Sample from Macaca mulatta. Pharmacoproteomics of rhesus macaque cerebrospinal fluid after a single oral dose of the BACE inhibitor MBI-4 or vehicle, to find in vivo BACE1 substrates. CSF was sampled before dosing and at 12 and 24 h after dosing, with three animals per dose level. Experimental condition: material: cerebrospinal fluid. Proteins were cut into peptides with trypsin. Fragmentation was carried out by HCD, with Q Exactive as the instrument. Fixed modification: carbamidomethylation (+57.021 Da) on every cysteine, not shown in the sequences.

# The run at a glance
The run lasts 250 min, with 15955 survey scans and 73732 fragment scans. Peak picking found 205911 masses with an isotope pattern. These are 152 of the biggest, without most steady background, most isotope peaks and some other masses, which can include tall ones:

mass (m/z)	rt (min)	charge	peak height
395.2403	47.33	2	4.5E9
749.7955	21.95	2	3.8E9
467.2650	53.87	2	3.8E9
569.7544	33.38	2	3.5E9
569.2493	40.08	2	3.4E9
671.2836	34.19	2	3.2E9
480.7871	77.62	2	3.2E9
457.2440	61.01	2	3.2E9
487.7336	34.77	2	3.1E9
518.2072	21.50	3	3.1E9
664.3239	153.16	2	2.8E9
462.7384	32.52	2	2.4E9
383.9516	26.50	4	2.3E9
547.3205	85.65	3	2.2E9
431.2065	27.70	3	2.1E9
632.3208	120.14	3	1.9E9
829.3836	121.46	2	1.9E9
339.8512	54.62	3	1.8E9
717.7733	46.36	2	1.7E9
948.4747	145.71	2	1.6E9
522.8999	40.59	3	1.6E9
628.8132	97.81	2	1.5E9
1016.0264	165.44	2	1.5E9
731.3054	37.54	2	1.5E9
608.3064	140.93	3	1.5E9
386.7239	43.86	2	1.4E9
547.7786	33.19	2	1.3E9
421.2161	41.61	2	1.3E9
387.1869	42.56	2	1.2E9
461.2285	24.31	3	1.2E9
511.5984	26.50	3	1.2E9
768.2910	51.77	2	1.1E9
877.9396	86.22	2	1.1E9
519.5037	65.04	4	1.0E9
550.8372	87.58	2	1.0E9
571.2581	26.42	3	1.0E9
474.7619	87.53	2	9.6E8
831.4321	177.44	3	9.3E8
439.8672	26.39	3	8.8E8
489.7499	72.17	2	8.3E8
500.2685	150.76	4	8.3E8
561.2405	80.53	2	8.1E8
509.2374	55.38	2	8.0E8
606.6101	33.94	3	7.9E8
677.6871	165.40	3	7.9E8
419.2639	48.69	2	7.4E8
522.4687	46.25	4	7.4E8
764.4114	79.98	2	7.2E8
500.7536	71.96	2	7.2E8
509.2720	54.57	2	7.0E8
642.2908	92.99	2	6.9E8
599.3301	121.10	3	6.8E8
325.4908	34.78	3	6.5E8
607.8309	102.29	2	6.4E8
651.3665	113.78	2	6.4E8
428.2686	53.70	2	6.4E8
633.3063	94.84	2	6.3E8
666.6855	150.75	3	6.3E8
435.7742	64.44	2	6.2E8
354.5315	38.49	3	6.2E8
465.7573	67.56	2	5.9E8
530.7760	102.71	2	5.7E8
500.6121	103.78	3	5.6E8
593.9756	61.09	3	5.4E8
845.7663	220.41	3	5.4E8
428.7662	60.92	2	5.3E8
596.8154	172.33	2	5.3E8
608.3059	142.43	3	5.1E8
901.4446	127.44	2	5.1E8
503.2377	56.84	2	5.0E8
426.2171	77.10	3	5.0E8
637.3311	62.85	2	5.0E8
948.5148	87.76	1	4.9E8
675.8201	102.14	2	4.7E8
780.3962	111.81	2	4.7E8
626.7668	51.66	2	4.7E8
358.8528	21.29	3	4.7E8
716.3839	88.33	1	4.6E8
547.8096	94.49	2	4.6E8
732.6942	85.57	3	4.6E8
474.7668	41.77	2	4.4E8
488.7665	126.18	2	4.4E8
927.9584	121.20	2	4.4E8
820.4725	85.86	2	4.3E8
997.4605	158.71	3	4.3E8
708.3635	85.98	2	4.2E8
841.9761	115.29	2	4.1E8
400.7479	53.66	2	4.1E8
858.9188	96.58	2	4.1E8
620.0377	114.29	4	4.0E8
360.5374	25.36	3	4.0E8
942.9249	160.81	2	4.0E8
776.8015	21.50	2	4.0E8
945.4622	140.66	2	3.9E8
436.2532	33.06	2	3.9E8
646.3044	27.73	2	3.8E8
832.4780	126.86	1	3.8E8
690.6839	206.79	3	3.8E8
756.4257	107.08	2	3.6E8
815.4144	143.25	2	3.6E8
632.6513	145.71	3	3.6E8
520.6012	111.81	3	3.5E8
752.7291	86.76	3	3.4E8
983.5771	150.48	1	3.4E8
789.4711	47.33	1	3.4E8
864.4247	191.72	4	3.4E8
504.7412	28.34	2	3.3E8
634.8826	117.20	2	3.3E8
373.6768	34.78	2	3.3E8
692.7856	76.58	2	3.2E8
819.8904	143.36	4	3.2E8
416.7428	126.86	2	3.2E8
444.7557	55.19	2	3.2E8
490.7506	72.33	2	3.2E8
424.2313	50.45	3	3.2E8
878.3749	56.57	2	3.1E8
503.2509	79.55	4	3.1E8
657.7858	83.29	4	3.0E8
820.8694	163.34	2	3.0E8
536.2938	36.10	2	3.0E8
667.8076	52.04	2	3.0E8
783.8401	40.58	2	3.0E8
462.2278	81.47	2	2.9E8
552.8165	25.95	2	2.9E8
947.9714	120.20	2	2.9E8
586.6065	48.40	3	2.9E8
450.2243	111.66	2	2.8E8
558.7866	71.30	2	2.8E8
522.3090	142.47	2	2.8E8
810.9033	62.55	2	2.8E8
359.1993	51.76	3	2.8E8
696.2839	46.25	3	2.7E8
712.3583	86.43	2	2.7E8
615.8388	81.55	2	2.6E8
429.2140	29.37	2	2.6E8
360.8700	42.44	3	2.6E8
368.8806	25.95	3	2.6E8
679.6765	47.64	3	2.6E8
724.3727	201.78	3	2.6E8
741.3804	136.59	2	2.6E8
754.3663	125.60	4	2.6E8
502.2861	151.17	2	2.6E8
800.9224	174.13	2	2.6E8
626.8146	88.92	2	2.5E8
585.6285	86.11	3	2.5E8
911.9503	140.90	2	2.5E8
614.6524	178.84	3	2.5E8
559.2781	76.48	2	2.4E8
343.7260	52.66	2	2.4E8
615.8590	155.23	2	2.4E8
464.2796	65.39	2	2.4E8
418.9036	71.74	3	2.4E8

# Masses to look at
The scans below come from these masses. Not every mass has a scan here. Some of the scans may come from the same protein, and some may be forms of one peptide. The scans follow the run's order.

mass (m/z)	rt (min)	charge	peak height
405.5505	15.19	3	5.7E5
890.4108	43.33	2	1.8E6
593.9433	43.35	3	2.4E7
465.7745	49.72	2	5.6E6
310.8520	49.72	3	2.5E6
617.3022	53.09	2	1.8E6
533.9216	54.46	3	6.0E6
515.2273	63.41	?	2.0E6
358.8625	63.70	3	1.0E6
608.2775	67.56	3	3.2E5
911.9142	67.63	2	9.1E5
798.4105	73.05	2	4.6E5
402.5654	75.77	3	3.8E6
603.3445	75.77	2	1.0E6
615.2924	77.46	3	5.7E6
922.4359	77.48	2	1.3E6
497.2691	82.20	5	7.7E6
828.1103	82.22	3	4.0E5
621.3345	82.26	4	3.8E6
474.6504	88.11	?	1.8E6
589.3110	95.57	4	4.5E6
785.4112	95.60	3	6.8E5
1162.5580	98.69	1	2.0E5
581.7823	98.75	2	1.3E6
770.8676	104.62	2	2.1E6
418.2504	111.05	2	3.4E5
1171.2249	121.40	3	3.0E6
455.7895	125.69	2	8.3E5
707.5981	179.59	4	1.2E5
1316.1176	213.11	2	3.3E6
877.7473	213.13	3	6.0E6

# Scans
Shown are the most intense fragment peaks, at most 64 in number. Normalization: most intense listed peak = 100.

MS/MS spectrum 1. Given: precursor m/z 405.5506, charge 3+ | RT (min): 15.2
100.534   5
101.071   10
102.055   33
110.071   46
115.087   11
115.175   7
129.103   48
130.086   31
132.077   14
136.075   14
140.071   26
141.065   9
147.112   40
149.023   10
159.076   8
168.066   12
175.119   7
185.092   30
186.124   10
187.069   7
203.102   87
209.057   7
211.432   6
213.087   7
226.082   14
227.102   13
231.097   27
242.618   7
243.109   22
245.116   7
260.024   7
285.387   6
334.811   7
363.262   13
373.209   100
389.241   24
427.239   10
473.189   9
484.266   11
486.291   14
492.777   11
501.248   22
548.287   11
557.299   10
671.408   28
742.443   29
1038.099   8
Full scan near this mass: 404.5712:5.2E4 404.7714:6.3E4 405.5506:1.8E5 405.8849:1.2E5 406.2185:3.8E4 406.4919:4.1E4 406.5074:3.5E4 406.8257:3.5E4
Peaks accounted for: 147.11 y(1) +K, 373.21 y(3) +PE, 486.29 y(4) +I, 671.41 y(6) +GK, 742.44 y(7) +A, 492.78 y(9)^2 +NQ, 557.30 y(10)^2 +E, 231.10 b(2) +TE, 129.10 y(1)-H2O, 130.09 y(1)-NH3, 427.24 y(8)-NH3^2, 484.27 y(9)-NH3^2, 548.29 y(10)-H2O^2, 213.09 b(2)-H2O, 203.10 a(2), 186.12 int(GK), 227.10 int(PE), 243.11 int(NQ), 101.07 immonium Q, 102.06 immonium E
Possible sequences:
- TENQAGKIPEK (almost certain, 99%)
Source protein: Secretogranin-3 (EGK_17495, A0A8J8YHC9)

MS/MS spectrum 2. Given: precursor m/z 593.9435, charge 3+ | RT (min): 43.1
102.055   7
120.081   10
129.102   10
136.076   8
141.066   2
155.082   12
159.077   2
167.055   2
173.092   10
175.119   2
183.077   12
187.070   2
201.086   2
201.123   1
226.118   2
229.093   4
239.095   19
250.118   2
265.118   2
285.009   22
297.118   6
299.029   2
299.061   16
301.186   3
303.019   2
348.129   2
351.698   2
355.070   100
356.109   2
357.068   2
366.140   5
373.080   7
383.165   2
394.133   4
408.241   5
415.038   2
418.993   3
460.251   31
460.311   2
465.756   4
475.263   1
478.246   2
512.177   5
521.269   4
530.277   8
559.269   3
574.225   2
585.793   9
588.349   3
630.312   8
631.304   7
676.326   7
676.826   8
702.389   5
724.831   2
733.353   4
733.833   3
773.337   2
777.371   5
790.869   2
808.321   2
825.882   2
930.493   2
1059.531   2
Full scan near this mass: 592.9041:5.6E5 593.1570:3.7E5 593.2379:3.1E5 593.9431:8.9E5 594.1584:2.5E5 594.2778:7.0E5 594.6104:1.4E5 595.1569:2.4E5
Peaks accounted for: 175.12 y(1) +R, 460.25 y(4) +PTS, 588.35 y(5) +K, 702.39 y(6) +N, 351.70 y(6)^2, 408.24 y(7)^2 +L, 930.49 y(8) +D, 465.76 y(8)^2, 1059.53 y(9) +E, 530.28 y(9)^2, 676.33 y(11)^2 +YE, 733.35 y(12)^2 +N, 825.88 y(14)^2 +AN, 201.09 b(2) +EA, 521.27 y(9)-H2O^2, 585.79 y(10)-H2O^2, 724.83 y(12)-NH3^2, 183.08 b(2)-H2O, 297.12 b(3)-H2O, 574.23 b(5)-H2O, 102.06 a(1), 173.09 a(2), 136.08 immonium Y, 676.83 y(11)^2 M+1
Possible sequences:
- EANNYEEDLNKPTSR (almost certain, 99%)
Source protein: Secretogranin-3 (EGK_17495, A0A8J8YHC9)

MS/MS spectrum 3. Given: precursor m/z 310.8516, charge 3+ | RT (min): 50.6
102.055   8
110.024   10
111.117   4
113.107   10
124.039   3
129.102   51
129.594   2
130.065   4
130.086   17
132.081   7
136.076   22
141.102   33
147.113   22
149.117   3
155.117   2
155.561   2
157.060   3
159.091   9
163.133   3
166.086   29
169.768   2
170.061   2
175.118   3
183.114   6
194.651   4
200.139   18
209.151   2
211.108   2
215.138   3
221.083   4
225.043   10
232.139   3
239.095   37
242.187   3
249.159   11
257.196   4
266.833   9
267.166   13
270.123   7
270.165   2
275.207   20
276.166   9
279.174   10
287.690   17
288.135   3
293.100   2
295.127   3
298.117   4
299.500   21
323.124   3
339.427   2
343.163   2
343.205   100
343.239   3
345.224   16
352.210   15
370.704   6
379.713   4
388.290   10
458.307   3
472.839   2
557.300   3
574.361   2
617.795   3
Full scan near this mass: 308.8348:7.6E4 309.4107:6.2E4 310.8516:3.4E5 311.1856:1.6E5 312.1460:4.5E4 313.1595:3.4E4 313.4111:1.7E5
Peaks accounted for: 147.11 y(1) +K, 275.21 y(2) +K, 388.29 y(3) +L, 194.65 y(3)^2, 574.36 y(4) +W, 287.69 y(4)^2, 352.21 y(5)^2 +E, 129.10 y(1)-H2O, 130.09 y(1)-NH3, 257.20 y(2)-H2O, 129.59 y(2)-NH3^2, 279.17 y(4)-NH3^2, 343.21 y(5)-H2O^2, 211.11 b(2)-NH3, 200.14 a(2), 102.06 immonium E, 159.09 immonium W
Possible sequences:
- NIEWLKK (highly likely, 95%)
Source protein: Secretogranin-3 (EGK_17495, A0A8J8YHC9)

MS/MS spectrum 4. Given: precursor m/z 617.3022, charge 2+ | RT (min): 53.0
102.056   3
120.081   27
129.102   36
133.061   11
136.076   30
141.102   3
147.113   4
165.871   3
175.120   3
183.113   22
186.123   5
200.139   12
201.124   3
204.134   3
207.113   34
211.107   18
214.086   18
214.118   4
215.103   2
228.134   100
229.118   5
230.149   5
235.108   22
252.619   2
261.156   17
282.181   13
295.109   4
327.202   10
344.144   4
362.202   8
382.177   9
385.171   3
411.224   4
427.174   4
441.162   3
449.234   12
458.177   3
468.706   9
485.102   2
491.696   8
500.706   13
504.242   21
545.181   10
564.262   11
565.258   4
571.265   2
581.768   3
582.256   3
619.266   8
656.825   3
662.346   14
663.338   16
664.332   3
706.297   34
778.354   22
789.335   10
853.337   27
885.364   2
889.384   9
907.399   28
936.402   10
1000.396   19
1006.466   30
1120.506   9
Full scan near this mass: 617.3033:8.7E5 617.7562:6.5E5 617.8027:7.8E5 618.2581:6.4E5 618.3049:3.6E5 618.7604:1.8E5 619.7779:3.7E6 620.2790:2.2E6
Peaks accounted for: 133.06 y(1) +N, 261.16 y(2) +K, 362.20 y(3) +T, 449.23 y(4) +S, 564.26 y(5) +D, 663.34 y(6) +V, 778.35 y(7) +D, 907.40 y(8) +E, 1006.47 y(9) +V, 1120.51 y(10) +N, 228.13 b(2) +LN, 327.20 b(3) +V, 571.27 b(5) +ED, 889.38 y(8)-H2O, 211.11 b(2)-NH3, 200.14 a(2), 344.14 int(VED), 102.06 immonium E
Possible sequences:
- LNVEDVDSTKN (almost certain, 99%)
Source protein: Secretogranin-3 (EGK_17495, A0A8J8YHC9)

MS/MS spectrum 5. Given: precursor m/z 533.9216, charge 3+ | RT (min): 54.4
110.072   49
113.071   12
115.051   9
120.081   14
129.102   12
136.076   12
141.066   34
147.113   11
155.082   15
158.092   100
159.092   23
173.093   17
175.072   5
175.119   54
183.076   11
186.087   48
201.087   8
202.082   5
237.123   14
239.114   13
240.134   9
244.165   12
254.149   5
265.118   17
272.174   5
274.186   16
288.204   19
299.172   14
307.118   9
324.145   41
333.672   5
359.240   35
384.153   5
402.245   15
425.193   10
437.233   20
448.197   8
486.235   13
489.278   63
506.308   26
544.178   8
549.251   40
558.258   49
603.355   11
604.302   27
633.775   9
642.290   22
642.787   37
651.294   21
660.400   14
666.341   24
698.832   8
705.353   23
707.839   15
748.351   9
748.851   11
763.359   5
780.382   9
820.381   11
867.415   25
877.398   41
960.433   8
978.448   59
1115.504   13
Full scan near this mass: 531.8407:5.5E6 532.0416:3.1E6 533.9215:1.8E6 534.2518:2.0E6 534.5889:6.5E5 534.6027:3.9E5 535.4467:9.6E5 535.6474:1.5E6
Peaks accounted for: 175.12 y(1) +R, 274.19 y(2) +V, 402.25 y(3) +Q, 489.28 y(4) +S, 604.30 y(5) +D, 705.35 y(6) +T, 820.38 y(7) +D, 877.40 y(8) +G, 978.45 y(9) +T, 1115.50 y(10) +H, 558.26 y(10)^2, 651.29 y(11)^2 +W, 707.84 y(12)^2 +L, 186.09 b(2) +NA, 299.17 b(3) +L, 780.38 b(7), 960.43 y(9)-H2O, 549.25 y(10)-H2O^2, 642.29 y(11)-H2O^2, 642.79 y(11)-NH3^2, 698.83 y(12)-H2O^2, 763.36 b(7)-NH3, 158.09 a(2), 239.11 int(HT), 324.15 int(WH), 425.19 int(WHT), 437.23 int(LWH), 110.07 immonium H, 159.09 immonium W
Possible sequences:
- NALWHTGDTDSQVR (almost certain, 99%)
Source protein: Cartilage oligomeric matrix protein (COMP, F7H6X3)

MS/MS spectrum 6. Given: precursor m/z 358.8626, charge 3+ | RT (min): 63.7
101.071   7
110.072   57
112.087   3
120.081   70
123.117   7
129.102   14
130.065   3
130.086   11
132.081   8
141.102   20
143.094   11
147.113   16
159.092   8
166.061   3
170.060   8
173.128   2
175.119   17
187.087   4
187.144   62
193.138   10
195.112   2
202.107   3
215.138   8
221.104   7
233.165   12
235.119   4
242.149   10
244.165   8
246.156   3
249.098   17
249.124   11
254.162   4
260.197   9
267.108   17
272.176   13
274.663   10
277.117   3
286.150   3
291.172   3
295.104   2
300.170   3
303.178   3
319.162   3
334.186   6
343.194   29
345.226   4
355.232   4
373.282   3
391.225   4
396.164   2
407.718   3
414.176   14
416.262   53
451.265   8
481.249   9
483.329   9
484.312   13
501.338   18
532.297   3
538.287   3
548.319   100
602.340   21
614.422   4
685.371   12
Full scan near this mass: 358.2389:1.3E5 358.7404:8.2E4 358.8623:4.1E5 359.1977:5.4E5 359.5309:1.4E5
Peaks accounted for: 175.12 y(1) +R, 451.27 y(3) +LY, 548.32 y(4) +P, 274.66 y(4)^2, 685.37 y(5) +H, 343.19 y(5)^2, 407.72 y(6)^2 +E, 481.25 y(7)^2 +F, 233.17 a(2), 396.16 int(FEH-H2O), 414.18 int(FEH), 110.07 immonium H, 112.09 immonium R-NH3, 120.08 immonium F
Possible sequences:
- LFEHPLYR (almost certain, 99%)
Source protein: FAM20C golgi associated secretory pathway kinase (FAM20C, A0A5F7ZKU0)

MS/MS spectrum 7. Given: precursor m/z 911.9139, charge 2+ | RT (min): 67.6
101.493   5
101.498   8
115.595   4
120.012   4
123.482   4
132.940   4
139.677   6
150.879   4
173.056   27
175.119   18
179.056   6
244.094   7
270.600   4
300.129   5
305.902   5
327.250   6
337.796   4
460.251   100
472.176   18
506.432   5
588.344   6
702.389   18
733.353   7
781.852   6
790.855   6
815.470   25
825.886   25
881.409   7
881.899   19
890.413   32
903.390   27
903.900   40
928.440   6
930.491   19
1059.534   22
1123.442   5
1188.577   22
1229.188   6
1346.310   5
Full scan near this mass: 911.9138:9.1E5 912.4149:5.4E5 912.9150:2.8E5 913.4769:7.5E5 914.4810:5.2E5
Relative to scan 2, this peptide measures about 43.00 Da heavier. The peaks in common include that scan's y(1), y(4), y(5), y(6), y(8), y(9), y(12)^2 and y(14)^2. Shifted by that mass: scan 2's b(2) to 244.09.
Peaks accounted for: 175.12 y(1) +R, 460.25 y(4) +PTS, 588.34 y(5) +K, 702.39 y(6) +N, 815.47 y(7) +L, 930.49 y(8) +D, 1059.53 y(9) +E, 1188.58 y(10) +E, 733.35 y(12)^2 +NY, 825.89 y(14)^2 +AN, 173.06 b(1) +[Carbamyl]-E, 244.09 b(2) +A, 472.18 b(4) +NN, 781.85 y(13)-NH3^2, 903.39 precursor-NH3^2, 300.13 int(ANN), 903.90 precursor-NH3^2 M+1
Possible sequences:
- [Carbamyl]-EANNYEEDLNKPTSR (highly likely, 90%)
Source protein: Secretogranin-3 (EGK_17495, A0A8J8YHC9)

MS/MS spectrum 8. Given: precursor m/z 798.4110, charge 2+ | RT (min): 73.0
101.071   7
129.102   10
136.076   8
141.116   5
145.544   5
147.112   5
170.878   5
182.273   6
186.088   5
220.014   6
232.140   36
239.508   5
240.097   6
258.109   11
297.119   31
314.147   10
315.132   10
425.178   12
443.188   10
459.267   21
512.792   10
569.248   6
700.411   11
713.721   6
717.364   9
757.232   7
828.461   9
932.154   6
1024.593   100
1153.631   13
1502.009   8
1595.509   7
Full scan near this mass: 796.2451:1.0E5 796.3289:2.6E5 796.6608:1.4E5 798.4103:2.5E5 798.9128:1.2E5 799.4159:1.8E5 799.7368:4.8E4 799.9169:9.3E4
Peaks accounted for: 232.14 y(2) +GR, 459.27 y(5) +GAV, 700.41 y(7) +QL, 828.46 y(8) +Q, 1024.59 y(10) +PV, 512.79 y(10)^2, 1153.63 y(11) +E, 315.13 b(3) +EGQ, 443.19 b(4) +Q, 297.12 b(3)-H2O, 425.18 b(4)-H2O, 186.09 int(GQ), 240.10 int(QE-H2O), 258.11 int(QE), 314.15 int(GQQ), 101.07 immonium Q
Possible sequences:
- EGQQEPVQQLGAVGR (almost certain, 98%)
Source protein: Immunoglobulin superfamily member 1 (IGSF1, F6TRX2)

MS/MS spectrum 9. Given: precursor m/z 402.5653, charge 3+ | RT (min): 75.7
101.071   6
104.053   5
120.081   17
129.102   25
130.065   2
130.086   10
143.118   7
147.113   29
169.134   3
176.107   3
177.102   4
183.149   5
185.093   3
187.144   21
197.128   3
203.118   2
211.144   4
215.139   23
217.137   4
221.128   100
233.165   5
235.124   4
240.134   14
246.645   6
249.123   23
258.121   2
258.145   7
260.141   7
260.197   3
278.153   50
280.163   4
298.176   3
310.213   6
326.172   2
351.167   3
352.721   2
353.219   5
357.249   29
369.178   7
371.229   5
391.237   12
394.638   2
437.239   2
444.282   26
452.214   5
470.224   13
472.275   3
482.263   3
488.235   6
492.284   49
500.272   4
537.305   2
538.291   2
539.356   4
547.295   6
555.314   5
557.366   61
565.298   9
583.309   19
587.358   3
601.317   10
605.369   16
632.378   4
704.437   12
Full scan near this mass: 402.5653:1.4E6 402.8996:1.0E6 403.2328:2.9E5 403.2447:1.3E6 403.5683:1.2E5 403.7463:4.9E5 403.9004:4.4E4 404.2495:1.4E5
Peaks accounted for: 147.11 y(1) +K, 278.15 y(2) +M, 391.24 y(3) +I, 492.28 y(4) +T, 246.65 y(4)^2, 605.37 y(5) +I, 258.15 b(2) +EK, 488.24 b(4) +ET, 601.32 b(5) +L, 129.10 y(1)-H2O, 130.09 y(1)-NH3, 260.14 y(2)-H2O, 587.36 y(5)-H2O, 240.13 b(2)-H2O, 369.18 b(3)-H2O, 185.09 b(3)-H2O^2, 470.22 b(4)-H2O, 583.31 b(5)-H2O, 472.28 int(KETL), 104.05 immonium M
Possible sequences:
- EKETLITIMK (almost certain, 99%)
Source protein: Secretogranin-3 (EGK_17495, A0A8J8YHC9)
Likely co-fragmented peptide: TFISPIK, 2+, precursor 403.24. Ions: 249.12 b(2), 260.20 y(2), 357.25 y(3), 444.28 y(4), 557.37 y(5), 704.44 y(6)

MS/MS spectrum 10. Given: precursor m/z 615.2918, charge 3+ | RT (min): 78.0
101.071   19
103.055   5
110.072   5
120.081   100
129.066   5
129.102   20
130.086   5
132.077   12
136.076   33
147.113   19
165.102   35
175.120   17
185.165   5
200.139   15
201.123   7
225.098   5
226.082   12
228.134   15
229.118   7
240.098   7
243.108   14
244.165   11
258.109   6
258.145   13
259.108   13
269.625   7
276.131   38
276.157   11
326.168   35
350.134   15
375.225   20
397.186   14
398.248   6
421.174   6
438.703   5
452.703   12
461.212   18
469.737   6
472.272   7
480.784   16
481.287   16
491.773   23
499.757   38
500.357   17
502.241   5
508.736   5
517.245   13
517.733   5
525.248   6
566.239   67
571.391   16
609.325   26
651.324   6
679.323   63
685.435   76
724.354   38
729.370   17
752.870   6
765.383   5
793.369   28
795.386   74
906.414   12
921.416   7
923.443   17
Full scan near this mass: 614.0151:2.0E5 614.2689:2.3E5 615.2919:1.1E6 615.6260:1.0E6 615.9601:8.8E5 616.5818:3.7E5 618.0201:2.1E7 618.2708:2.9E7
Peaks accounted for: 147.11 y(1) +K, 276.16 y(2) +E, 375.23 y(3) +V, 609.33 y(5) +AY, 724.35 y(6) +D, 795.39 y(7) +A, 923.44 y(8) +Q, 566.24 b(4), 679.32 b(5) +I, 793.37 b(6) +N, 397.19 b(6)^2, 921.42 b(7) +Q, 461.21 b(7)^2, 525.25 b(8)^2 +Q, 129.10 y(1)-H2O, 130.09 y(1)-NH3, 258.15 y(2)-H2O, 906.41 y(8)-NH3, 517.25 y(9)-H2O^2, 517.73 y(9)-NH3^2, 502.24 b(4)-CH4SO, 729.37 b(6)-CH4SO, 452.70 b(7)-NH3^2, 651.32 a(5), 200.14 int(IN-CO), 201.12 int(VE-CO), 228.13 int(IN), 229.12 int(VE), 243.11 int(NQ), 258.11 int(ADA), 350.13 int(DAY), 421.17 int(ADAY), 101.07 immonium Q, 120.08 immonium F, 136.08 immonium Y
Possible sequences:
- M[Oxidation]RDFINQQADAYVEK (almost certain, 99%)
Source protein: Secretogranin-3 (EGK_17495, A0A8J8YHC9)

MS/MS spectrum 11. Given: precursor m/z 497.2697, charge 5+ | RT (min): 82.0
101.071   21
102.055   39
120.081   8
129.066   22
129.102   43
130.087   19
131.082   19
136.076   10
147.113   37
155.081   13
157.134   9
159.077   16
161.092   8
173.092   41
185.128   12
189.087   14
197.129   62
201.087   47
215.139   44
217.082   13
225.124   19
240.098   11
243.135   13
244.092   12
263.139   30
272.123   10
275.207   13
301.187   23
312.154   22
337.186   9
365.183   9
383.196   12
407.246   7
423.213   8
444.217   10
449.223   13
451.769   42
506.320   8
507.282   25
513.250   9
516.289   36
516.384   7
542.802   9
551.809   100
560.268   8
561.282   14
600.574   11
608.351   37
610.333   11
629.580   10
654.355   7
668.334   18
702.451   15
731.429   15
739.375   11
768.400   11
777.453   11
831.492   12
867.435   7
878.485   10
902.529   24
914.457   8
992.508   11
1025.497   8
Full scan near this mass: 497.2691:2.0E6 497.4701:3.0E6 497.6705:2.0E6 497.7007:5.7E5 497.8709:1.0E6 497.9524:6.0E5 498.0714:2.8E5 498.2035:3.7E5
Peaks accounted for: 147.11 y(1) +K, 275.21 y(2) +K, 516.38 y(4) +KI, 702.45 y(6) +AD, 831.49 y(7) +E, 902.53 y(8) +A, 451.77 y(8)^2, 516.29 y(9)^2 +E, 551.81 y(10)^2 +A, 608.35 y(11)^2 +I, 243.14 b(2) +EL, 129.10 y(1)-H2O, 130.09 y(1)-NH3, 407.25 y(7)-H2O^2, 507.28 y(9)-H2O^2, 542.80 y(10)-H2O^2, 225.12 b(2)-H2O, 312.15 b(3)-H2O, 383.20 b(4)-H2O, 668.33 b(6)-H2O, 992.51 b(9)-H2O, 561.28 b(10)-H2O^2, 102.06 a(1), 215.14 a(2), 131.08 int(SA-CO), 157.13 int(IA-CO), 159.08 int(SA), 173.09 int(AE-CO), 185.13 int(IA), 201.09 int(AE), 244.09 int(NE), 272.12 int(AEA), 444.22 int(SAER), 101.07 immonium Q
Possible sequences:
- ELSAERPLNEQIAEAEADKIKK (highly likely, 90%)
Source protein: Secretogranin-3 (EGK_17495, A0A8J8YHC9)

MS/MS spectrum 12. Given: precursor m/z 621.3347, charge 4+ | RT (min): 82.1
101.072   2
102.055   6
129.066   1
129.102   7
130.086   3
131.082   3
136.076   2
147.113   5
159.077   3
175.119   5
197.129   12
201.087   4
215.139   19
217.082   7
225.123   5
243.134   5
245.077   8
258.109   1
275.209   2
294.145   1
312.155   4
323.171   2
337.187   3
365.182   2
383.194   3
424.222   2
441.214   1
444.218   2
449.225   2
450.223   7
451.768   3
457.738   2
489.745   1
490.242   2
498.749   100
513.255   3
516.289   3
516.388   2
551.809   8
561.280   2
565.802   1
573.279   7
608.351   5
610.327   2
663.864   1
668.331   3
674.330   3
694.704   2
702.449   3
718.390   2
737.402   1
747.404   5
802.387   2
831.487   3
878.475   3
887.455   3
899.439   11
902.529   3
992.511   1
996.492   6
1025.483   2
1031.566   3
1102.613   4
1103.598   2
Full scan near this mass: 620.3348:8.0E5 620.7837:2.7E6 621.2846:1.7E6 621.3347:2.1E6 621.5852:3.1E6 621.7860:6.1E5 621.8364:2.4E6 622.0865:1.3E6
The same neutral mass as scan 11, at another charge and at about the same time. The peaks in common include that scan's y(4), y(6), y(7), y(8), y(8)^2, y(9)^2, y(10)^2 and y(11)^2.
Peaks accounted for: 147.11 y(1) +K, 275.21 y(2) +K, 516.39 y(4) +KI, 702.45 y(6) +AD, 831.49 y(7) +E, 902.53 y(8) +A, 451.77 y(8)^2, 1031.57 y(9) +E, 516.29 y(9)^2, 1102.61 y(10) +A, 551.81 y(10)^2, 608.35 y(11)^2 +I, 694.70 y(18)^3, 718.39 y(19)^3 +A, 747.40 y(20)^3 +S, 243.13 b(2) +EL, 129.10 y(1)-H2O, 130.09 y(1)-NH3, 663.86 y(12)-NH3^2, 225.12 b(2)-H2O, 312.16 b(3)-H2O, 383.19 b(4)-H2O, 668.33 b(6)-H2O, 878.48 b(8)-H2O, 992.51 b(9)-H2O, 561.28 b(10)-H2O^2, 102.06 a(1), 215.14 a(2), 444.22 int(SAER), 101.07 immonium Q
Possible sequences:
- ELSAERPLNEQIAEAEADKIKK (almost certain, 99%)
Source protein: Secretogranin-3 (EGK_17495, A0A8J8YHC9)

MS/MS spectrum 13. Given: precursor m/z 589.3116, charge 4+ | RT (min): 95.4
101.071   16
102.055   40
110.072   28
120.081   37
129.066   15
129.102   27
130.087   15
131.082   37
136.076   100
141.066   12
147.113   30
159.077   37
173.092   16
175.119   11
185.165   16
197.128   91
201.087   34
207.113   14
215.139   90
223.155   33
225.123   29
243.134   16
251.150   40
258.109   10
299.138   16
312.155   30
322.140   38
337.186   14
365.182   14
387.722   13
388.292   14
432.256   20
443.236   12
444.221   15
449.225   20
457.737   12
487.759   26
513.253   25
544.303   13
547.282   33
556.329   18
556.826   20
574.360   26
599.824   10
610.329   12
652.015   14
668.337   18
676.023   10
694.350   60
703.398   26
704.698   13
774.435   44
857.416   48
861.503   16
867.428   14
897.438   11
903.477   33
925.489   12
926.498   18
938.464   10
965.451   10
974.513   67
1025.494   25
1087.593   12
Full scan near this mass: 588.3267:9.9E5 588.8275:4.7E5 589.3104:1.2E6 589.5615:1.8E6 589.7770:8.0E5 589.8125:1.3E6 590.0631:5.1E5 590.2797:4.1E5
Against scan 12, the neutral mass is about 128.09 Da lighter. Recurring here: that scan's b(2) and y(1). Moved by the same mass, divided by the ion's charge: that scan's y(4) to 388.29 (y(3) here), y(6) to 574.36 (y(5) here), y(7) to 703.40 (y(6) here), y(8) to 774.44 (y(7) here), y(8)^2 to 387.72 (y(7)^2 here).
Peaks accounted for: 147.11 y(1) +K, 388.29 y(3) +KI, 574.36 y(5) +AD, 703.40 y(6) +E, 774.44 y(7) +A, 387.72 y(7)^2, 903.48 y(8) +E, 974.51 y(9) +A, 487.76 y(9)^2, 1087.59 y(10) +I, 544.30 y(10)^2, 652.02 y(17)^3, 704.70 y(19)^3 +SA, 243.13 b(2) +EL, 129.10 y(1)-H2O, 130.09 y(1)-NH3, 443.24 y(8)-H2O^2, 599.82 y(11)-NH3^2, 225.12 b(2)-H2O, 312.16 b(3)-H2O, 668.34 b(6)-H2O, 102.06 a(1), 215.14 a(2), 444.22 int(SAER), 101.07 immonium Q
Possible sequences:
- ELSAERPLNEQIAEAEADKIK (almost certain, 99%)
Source protein: Secretogranin-3 (EGK_17495, A0A8J8YHC9)
Likely co-fragmented peptide: TGYYFDGISR, 2+, precursor 589.78. Ions: 159.08 b(2), 175.12 y(1), 322.14 b(3), 432.26 y(4), 547.28 y(5), 694.35 y(6), 857.42 y(7)

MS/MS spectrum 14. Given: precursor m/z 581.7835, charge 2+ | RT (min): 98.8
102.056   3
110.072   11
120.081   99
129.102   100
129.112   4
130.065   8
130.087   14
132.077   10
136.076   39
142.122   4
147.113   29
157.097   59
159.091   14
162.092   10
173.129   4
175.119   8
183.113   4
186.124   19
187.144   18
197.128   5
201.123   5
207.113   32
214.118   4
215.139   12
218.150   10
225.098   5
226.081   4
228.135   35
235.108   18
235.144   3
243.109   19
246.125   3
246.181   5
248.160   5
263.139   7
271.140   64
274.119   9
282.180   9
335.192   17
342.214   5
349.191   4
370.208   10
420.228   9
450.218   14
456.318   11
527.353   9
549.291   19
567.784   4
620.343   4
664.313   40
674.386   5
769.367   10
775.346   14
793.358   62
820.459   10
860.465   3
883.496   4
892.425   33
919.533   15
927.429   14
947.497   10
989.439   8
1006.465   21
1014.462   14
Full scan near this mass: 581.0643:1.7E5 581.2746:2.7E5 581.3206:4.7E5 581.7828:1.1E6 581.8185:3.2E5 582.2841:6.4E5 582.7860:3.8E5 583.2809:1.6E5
Peaks accounted for: 147.11 y(1) +K, 248.16 y(2) +T, 335.19 y(3) +S, 450.22 y(4) +D, 549.29 y(5) +V, 664.31 y(6) +D, 793.36 y(7) +E, 892.43 y(8) +V, 1006.47 y(9) +N, 157.10 b(1) +[Carbamyl]-L, 271.14 b(2) +N, 370.21 b(3) +V, 130.09 y(1)-NH3, 775.35 y(7)-H2O, 989.44 y(9)-NH3, 129.10 a(1), 342.21 a(3), 186.12 int(NV-CO), 214.12 int(NV), 102.06 immonium E
Possible sequences:
- [Carbamyl]-LNVEDVDSTK (highly likely, 90%)
Source protein: Secretogranin-3 (EGK_17495, A0A8J8YHC9)

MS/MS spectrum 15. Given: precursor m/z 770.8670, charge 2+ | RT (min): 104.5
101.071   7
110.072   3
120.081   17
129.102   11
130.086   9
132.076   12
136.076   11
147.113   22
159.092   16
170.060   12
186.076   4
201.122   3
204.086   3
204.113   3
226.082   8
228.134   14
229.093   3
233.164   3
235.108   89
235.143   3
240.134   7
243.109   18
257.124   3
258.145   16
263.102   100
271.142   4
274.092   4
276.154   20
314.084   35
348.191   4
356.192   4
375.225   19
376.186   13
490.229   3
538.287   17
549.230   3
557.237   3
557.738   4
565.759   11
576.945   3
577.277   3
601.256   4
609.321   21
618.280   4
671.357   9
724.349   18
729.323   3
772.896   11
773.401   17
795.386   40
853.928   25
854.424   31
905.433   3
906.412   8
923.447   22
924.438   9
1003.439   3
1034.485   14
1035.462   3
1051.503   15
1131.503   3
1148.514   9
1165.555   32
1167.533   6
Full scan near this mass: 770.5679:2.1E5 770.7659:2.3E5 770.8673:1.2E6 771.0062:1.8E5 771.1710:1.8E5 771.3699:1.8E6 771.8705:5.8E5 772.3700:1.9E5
Compared with scan 10, this peptide measures about 303.13 Da lighter. The peaks in common include scan 10's y(1), y(2), y(3), y(5), y(6), y(7) and y(8). Moved by the same mass: that scan's b(4) to 263.10 (b(2) here), b(5) to 376.19 (b(3) here), b(6) to 490.23 (b(4) here), b(7) to 618.28 (b(5) here).
Peaks accounted for: 147.11 y(1) +K, 276.15 y(2) +E, 375.23 y(3) +V, 538.29 y(4) +Y, 609.32 y(5) +A, 724.35 y(6) +D, 795.39 y(7) +A, 923.45 y(8) +Q, 1051.50 y(9) +Q, 1165.56 y(10) +N, 263.10 b(2) +DF, 376.19 b(3) +I, 490.23 b(4) +N, 618.28 b(5) +Q, 1003.44 b(9), 129.10 y(1)-H2O, 130.09 y(1)-NH3, 258.15 y(2)-H2O, 905.43 y(8)-H2O, 906.41 y(8)-NH3, 1034.49 y(9)-NH3, 601.26 b(5)-NH3, 729.32 b(6)-NH3, 1148.51 b(10)-H2O, 235.11 a(2), 348.19 a(3), 228.13 int(IN), 243.11 int(NQ), 257.12 int(QQ), 356.19 int(INQ), 101.07 immonium Q, 120.08 immonium F, 136.08 immonium Y
Possible sequences:
- DFINQQADAYVEK (almost certain, 99%)
Source protein: Secretogranin-3 (EGK_17495, A0A8J8YHC9)

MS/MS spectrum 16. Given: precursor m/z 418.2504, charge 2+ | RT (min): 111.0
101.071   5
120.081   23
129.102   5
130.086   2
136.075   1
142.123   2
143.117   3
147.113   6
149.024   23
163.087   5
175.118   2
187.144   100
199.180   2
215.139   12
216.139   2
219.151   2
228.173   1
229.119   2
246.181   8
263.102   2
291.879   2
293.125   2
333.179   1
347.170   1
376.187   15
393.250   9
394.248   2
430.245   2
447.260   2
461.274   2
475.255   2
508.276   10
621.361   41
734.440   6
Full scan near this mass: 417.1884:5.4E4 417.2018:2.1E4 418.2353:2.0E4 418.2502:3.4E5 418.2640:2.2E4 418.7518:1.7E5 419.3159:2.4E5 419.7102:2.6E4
Peaks accounted for: 147.11 y(1) +K, 246.18 y(2) +V, 393.25 y(3) +F, 508.28 y(4) +D, 621.36 y(5) +I, 734.44 y(6) +L, 215.14 b(2) +TL, 129.10 y(1)-H2O, 130.09 y(1)-NH3, 187.14 a(2), 229.12 int(ID), 263.10 int(DF), 376.19 int(IDF), 475.26 int(IDFV), 120.08 immonium F, 216.14 b(2) M+1
Possible sequences:
- TLIDFVK (almost certain, 99%)
Source protein: Secretogranin-3 (EGK_17495, A0A8J8YHC9)

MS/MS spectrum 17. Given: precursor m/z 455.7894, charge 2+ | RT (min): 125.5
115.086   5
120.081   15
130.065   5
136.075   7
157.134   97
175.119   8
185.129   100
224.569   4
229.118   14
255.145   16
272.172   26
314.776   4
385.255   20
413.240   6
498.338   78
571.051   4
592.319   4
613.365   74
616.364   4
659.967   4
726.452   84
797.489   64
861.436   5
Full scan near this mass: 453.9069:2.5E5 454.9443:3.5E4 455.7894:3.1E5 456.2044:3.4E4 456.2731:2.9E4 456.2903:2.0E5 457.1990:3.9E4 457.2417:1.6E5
Peaks accounted for: 175.12 y(1) +R, 272.17 y(2) +P, 385.26 y(3) +L, 498.34 y(4) +L, 613.37 y(5) +D, 726.45 y(6) +L, 797.49 y(7) +A, 185.13 b(2) +IA, 413.24 b(4) +LD, 255.15 y(2)-NH3, 157.13 a(2), 229.12 int(LD)
Possible sequences:
- IALDLLPR (almost certain, 99%)
Source protein: FAM20C golgi associated secretory pathway kinase (FAM20C, A0A5F7ZKU0)

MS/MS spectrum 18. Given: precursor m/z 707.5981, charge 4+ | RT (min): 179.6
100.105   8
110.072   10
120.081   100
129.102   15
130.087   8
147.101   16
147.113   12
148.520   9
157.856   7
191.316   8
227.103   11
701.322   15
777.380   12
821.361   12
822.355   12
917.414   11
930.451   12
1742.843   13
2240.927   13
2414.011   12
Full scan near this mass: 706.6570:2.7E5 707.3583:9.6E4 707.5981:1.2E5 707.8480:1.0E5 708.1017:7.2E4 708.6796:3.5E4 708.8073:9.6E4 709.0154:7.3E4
Peaks accounted for: -
Possible sequences: no confident match

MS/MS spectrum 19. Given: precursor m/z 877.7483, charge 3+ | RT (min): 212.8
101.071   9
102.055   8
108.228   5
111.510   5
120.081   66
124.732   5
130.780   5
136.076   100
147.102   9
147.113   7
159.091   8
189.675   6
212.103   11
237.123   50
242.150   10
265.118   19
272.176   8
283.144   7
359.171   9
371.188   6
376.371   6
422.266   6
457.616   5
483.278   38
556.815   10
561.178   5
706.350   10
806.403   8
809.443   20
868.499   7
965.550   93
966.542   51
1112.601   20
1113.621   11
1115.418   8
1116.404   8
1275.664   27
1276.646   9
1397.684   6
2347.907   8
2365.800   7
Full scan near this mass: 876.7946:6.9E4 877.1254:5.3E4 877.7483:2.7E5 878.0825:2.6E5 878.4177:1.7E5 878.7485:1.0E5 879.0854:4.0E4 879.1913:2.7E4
Peaks accounted for: 147.11 y(1) +K, 868.50 y(7), 965.55 y(8) +P, 483.28 y(8)^2, 1112.60 y(9) +F, 556.82 y(9)^2, 1275.66 y(10) +Y, 265.12 b(2) +TY, 1115.42 b(9), 237.12 a(2), 212.10 int(PN), 242.15 int(LQ), 359.17 int(FPN), 101.07 immonium Q, 102.06 immonium E, 120.08 immonium F, 136.08 immonium Y
Possible sequences:
- TYSEDNFEELQYFPNFYALLK (highly likely, 90%)
Source protein: Secretogranin-3 (EGK_17495, A0A8J8YHC9)

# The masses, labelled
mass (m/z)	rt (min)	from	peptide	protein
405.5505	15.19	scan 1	TENQAGKIPEK	Secretogranin-3 (A0A8J8YHC9)
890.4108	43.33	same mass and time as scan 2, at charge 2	EANNYEEDLNKPTSR	Secretogranin-3 (A0A8J8YHC9)
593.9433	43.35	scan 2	EANNYEEDLNKPTSR	Secretogranin-3 (A0A8J8YHC9)
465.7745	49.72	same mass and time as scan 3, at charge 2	NIEWLKK	Secretogranin-3 (A0A8J8YHC9)
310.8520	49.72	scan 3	NIEWLKK	Secretogranin-3 (A0A8J8YHC9)
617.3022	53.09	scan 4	LNVEDVDSTKN	Secretogranin-3 (A0A8J8YHC9)
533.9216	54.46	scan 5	NALWHTGDTDSQVR	COMP
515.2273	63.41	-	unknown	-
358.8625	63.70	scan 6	LFEHPLYR	FAM20C
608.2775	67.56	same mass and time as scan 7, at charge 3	[Carbamyl]-EANNYEEDLNKPTSR	Secretogranin-3 (A0A8J8YHC9)
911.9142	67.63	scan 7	[Carbamyl]-EANNYEEDLNKPTSR	Secretogranin-3 (A0A8J8YHC9)
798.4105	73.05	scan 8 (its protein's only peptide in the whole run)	EGQQEPVQQLGAVGR	IGSF1 (rests on one peptide)
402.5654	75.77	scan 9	EKETLITIMK	Secretogranin-3 (A0A8J8YHC9)
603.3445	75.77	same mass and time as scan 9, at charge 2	EKETLITIMK	Secretogranin-3 (A0A8J8YHC9)
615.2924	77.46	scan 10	M[Oxidation]RDFINQQADAYVEK	Secretogranin-3 (A0A8J8YHC9)
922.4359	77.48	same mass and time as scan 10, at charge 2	M[Oxidation]RDFINQQADAYVEK	Secretogranin-3 (A0A8J8YHC9)
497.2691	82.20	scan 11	ELSAERPLNEQIAEAEADKIKK	Secretogranin-3 (A0A8J8YHC9)
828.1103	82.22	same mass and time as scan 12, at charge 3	ELSAERPLNEQIAEAEADKIKK	Secretogranin-3 (A0A8J8YHC9)
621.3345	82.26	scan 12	ELSAERPLNEQIAEAEADKIKK	Secretogranin-3 (A0A8J8YHC9)
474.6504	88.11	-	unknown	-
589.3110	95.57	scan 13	ELSAERPLNEQIAEAEADKIK	Secretogranin-3 (A0A8J8YHC9)
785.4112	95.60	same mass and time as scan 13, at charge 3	ELSAERPLNEQIAEAEADKIK	Secretogranin-3 (A0A8J8YHC9)
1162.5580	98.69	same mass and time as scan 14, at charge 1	[Carbamyl]-LNVEDVDSTK	Secretogranin-3 (A0A8J8YHC9)
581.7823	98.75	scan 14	[Carbamyl]-LNVEDVDSTK	Secretogranin-3 (A0A8J8YHC9)
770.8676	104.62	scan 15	DFINQQADAYVEK	Secretogranin-3 (A0A8J8YHC9)
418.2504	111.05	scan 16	TLIDFVK	Secretogranin-3 (A0A8J8YHC9)
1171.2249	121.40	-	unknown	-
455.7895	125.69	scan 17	IALDLLPR	FAM20C
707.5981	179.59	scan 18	unknown	-
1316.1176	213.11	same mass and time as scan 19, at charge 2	TYSEDNFEELQYFPNFYALLK	Secretogranin-3 (A0A8J8YHC9)
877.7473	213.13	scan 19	TYSEDNFEELQYFPNFYALLK	Secretogranin-3 (A0A8J8YHC9)

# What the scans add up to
- Scans 1, 2, 3, 4, 7, 9, 10, 11, 12, 13, 14, 15, 16 and 19: 12 peptides of Secretogranin-3 (EGK_17495, A0A8J8YHC9). These scans cover residues 35-56, 103-113, 204-229, 265-285, 295-311, 415-421 and 436-450 of its 468 residues.
- Scans 6 and 17: 2 peptides of FAM20C golgi associated secretory pathway kinase (FAM20C, A0A5F7ZKU0). These scans cover residues 25-32 and 164-171 of its 584 residues.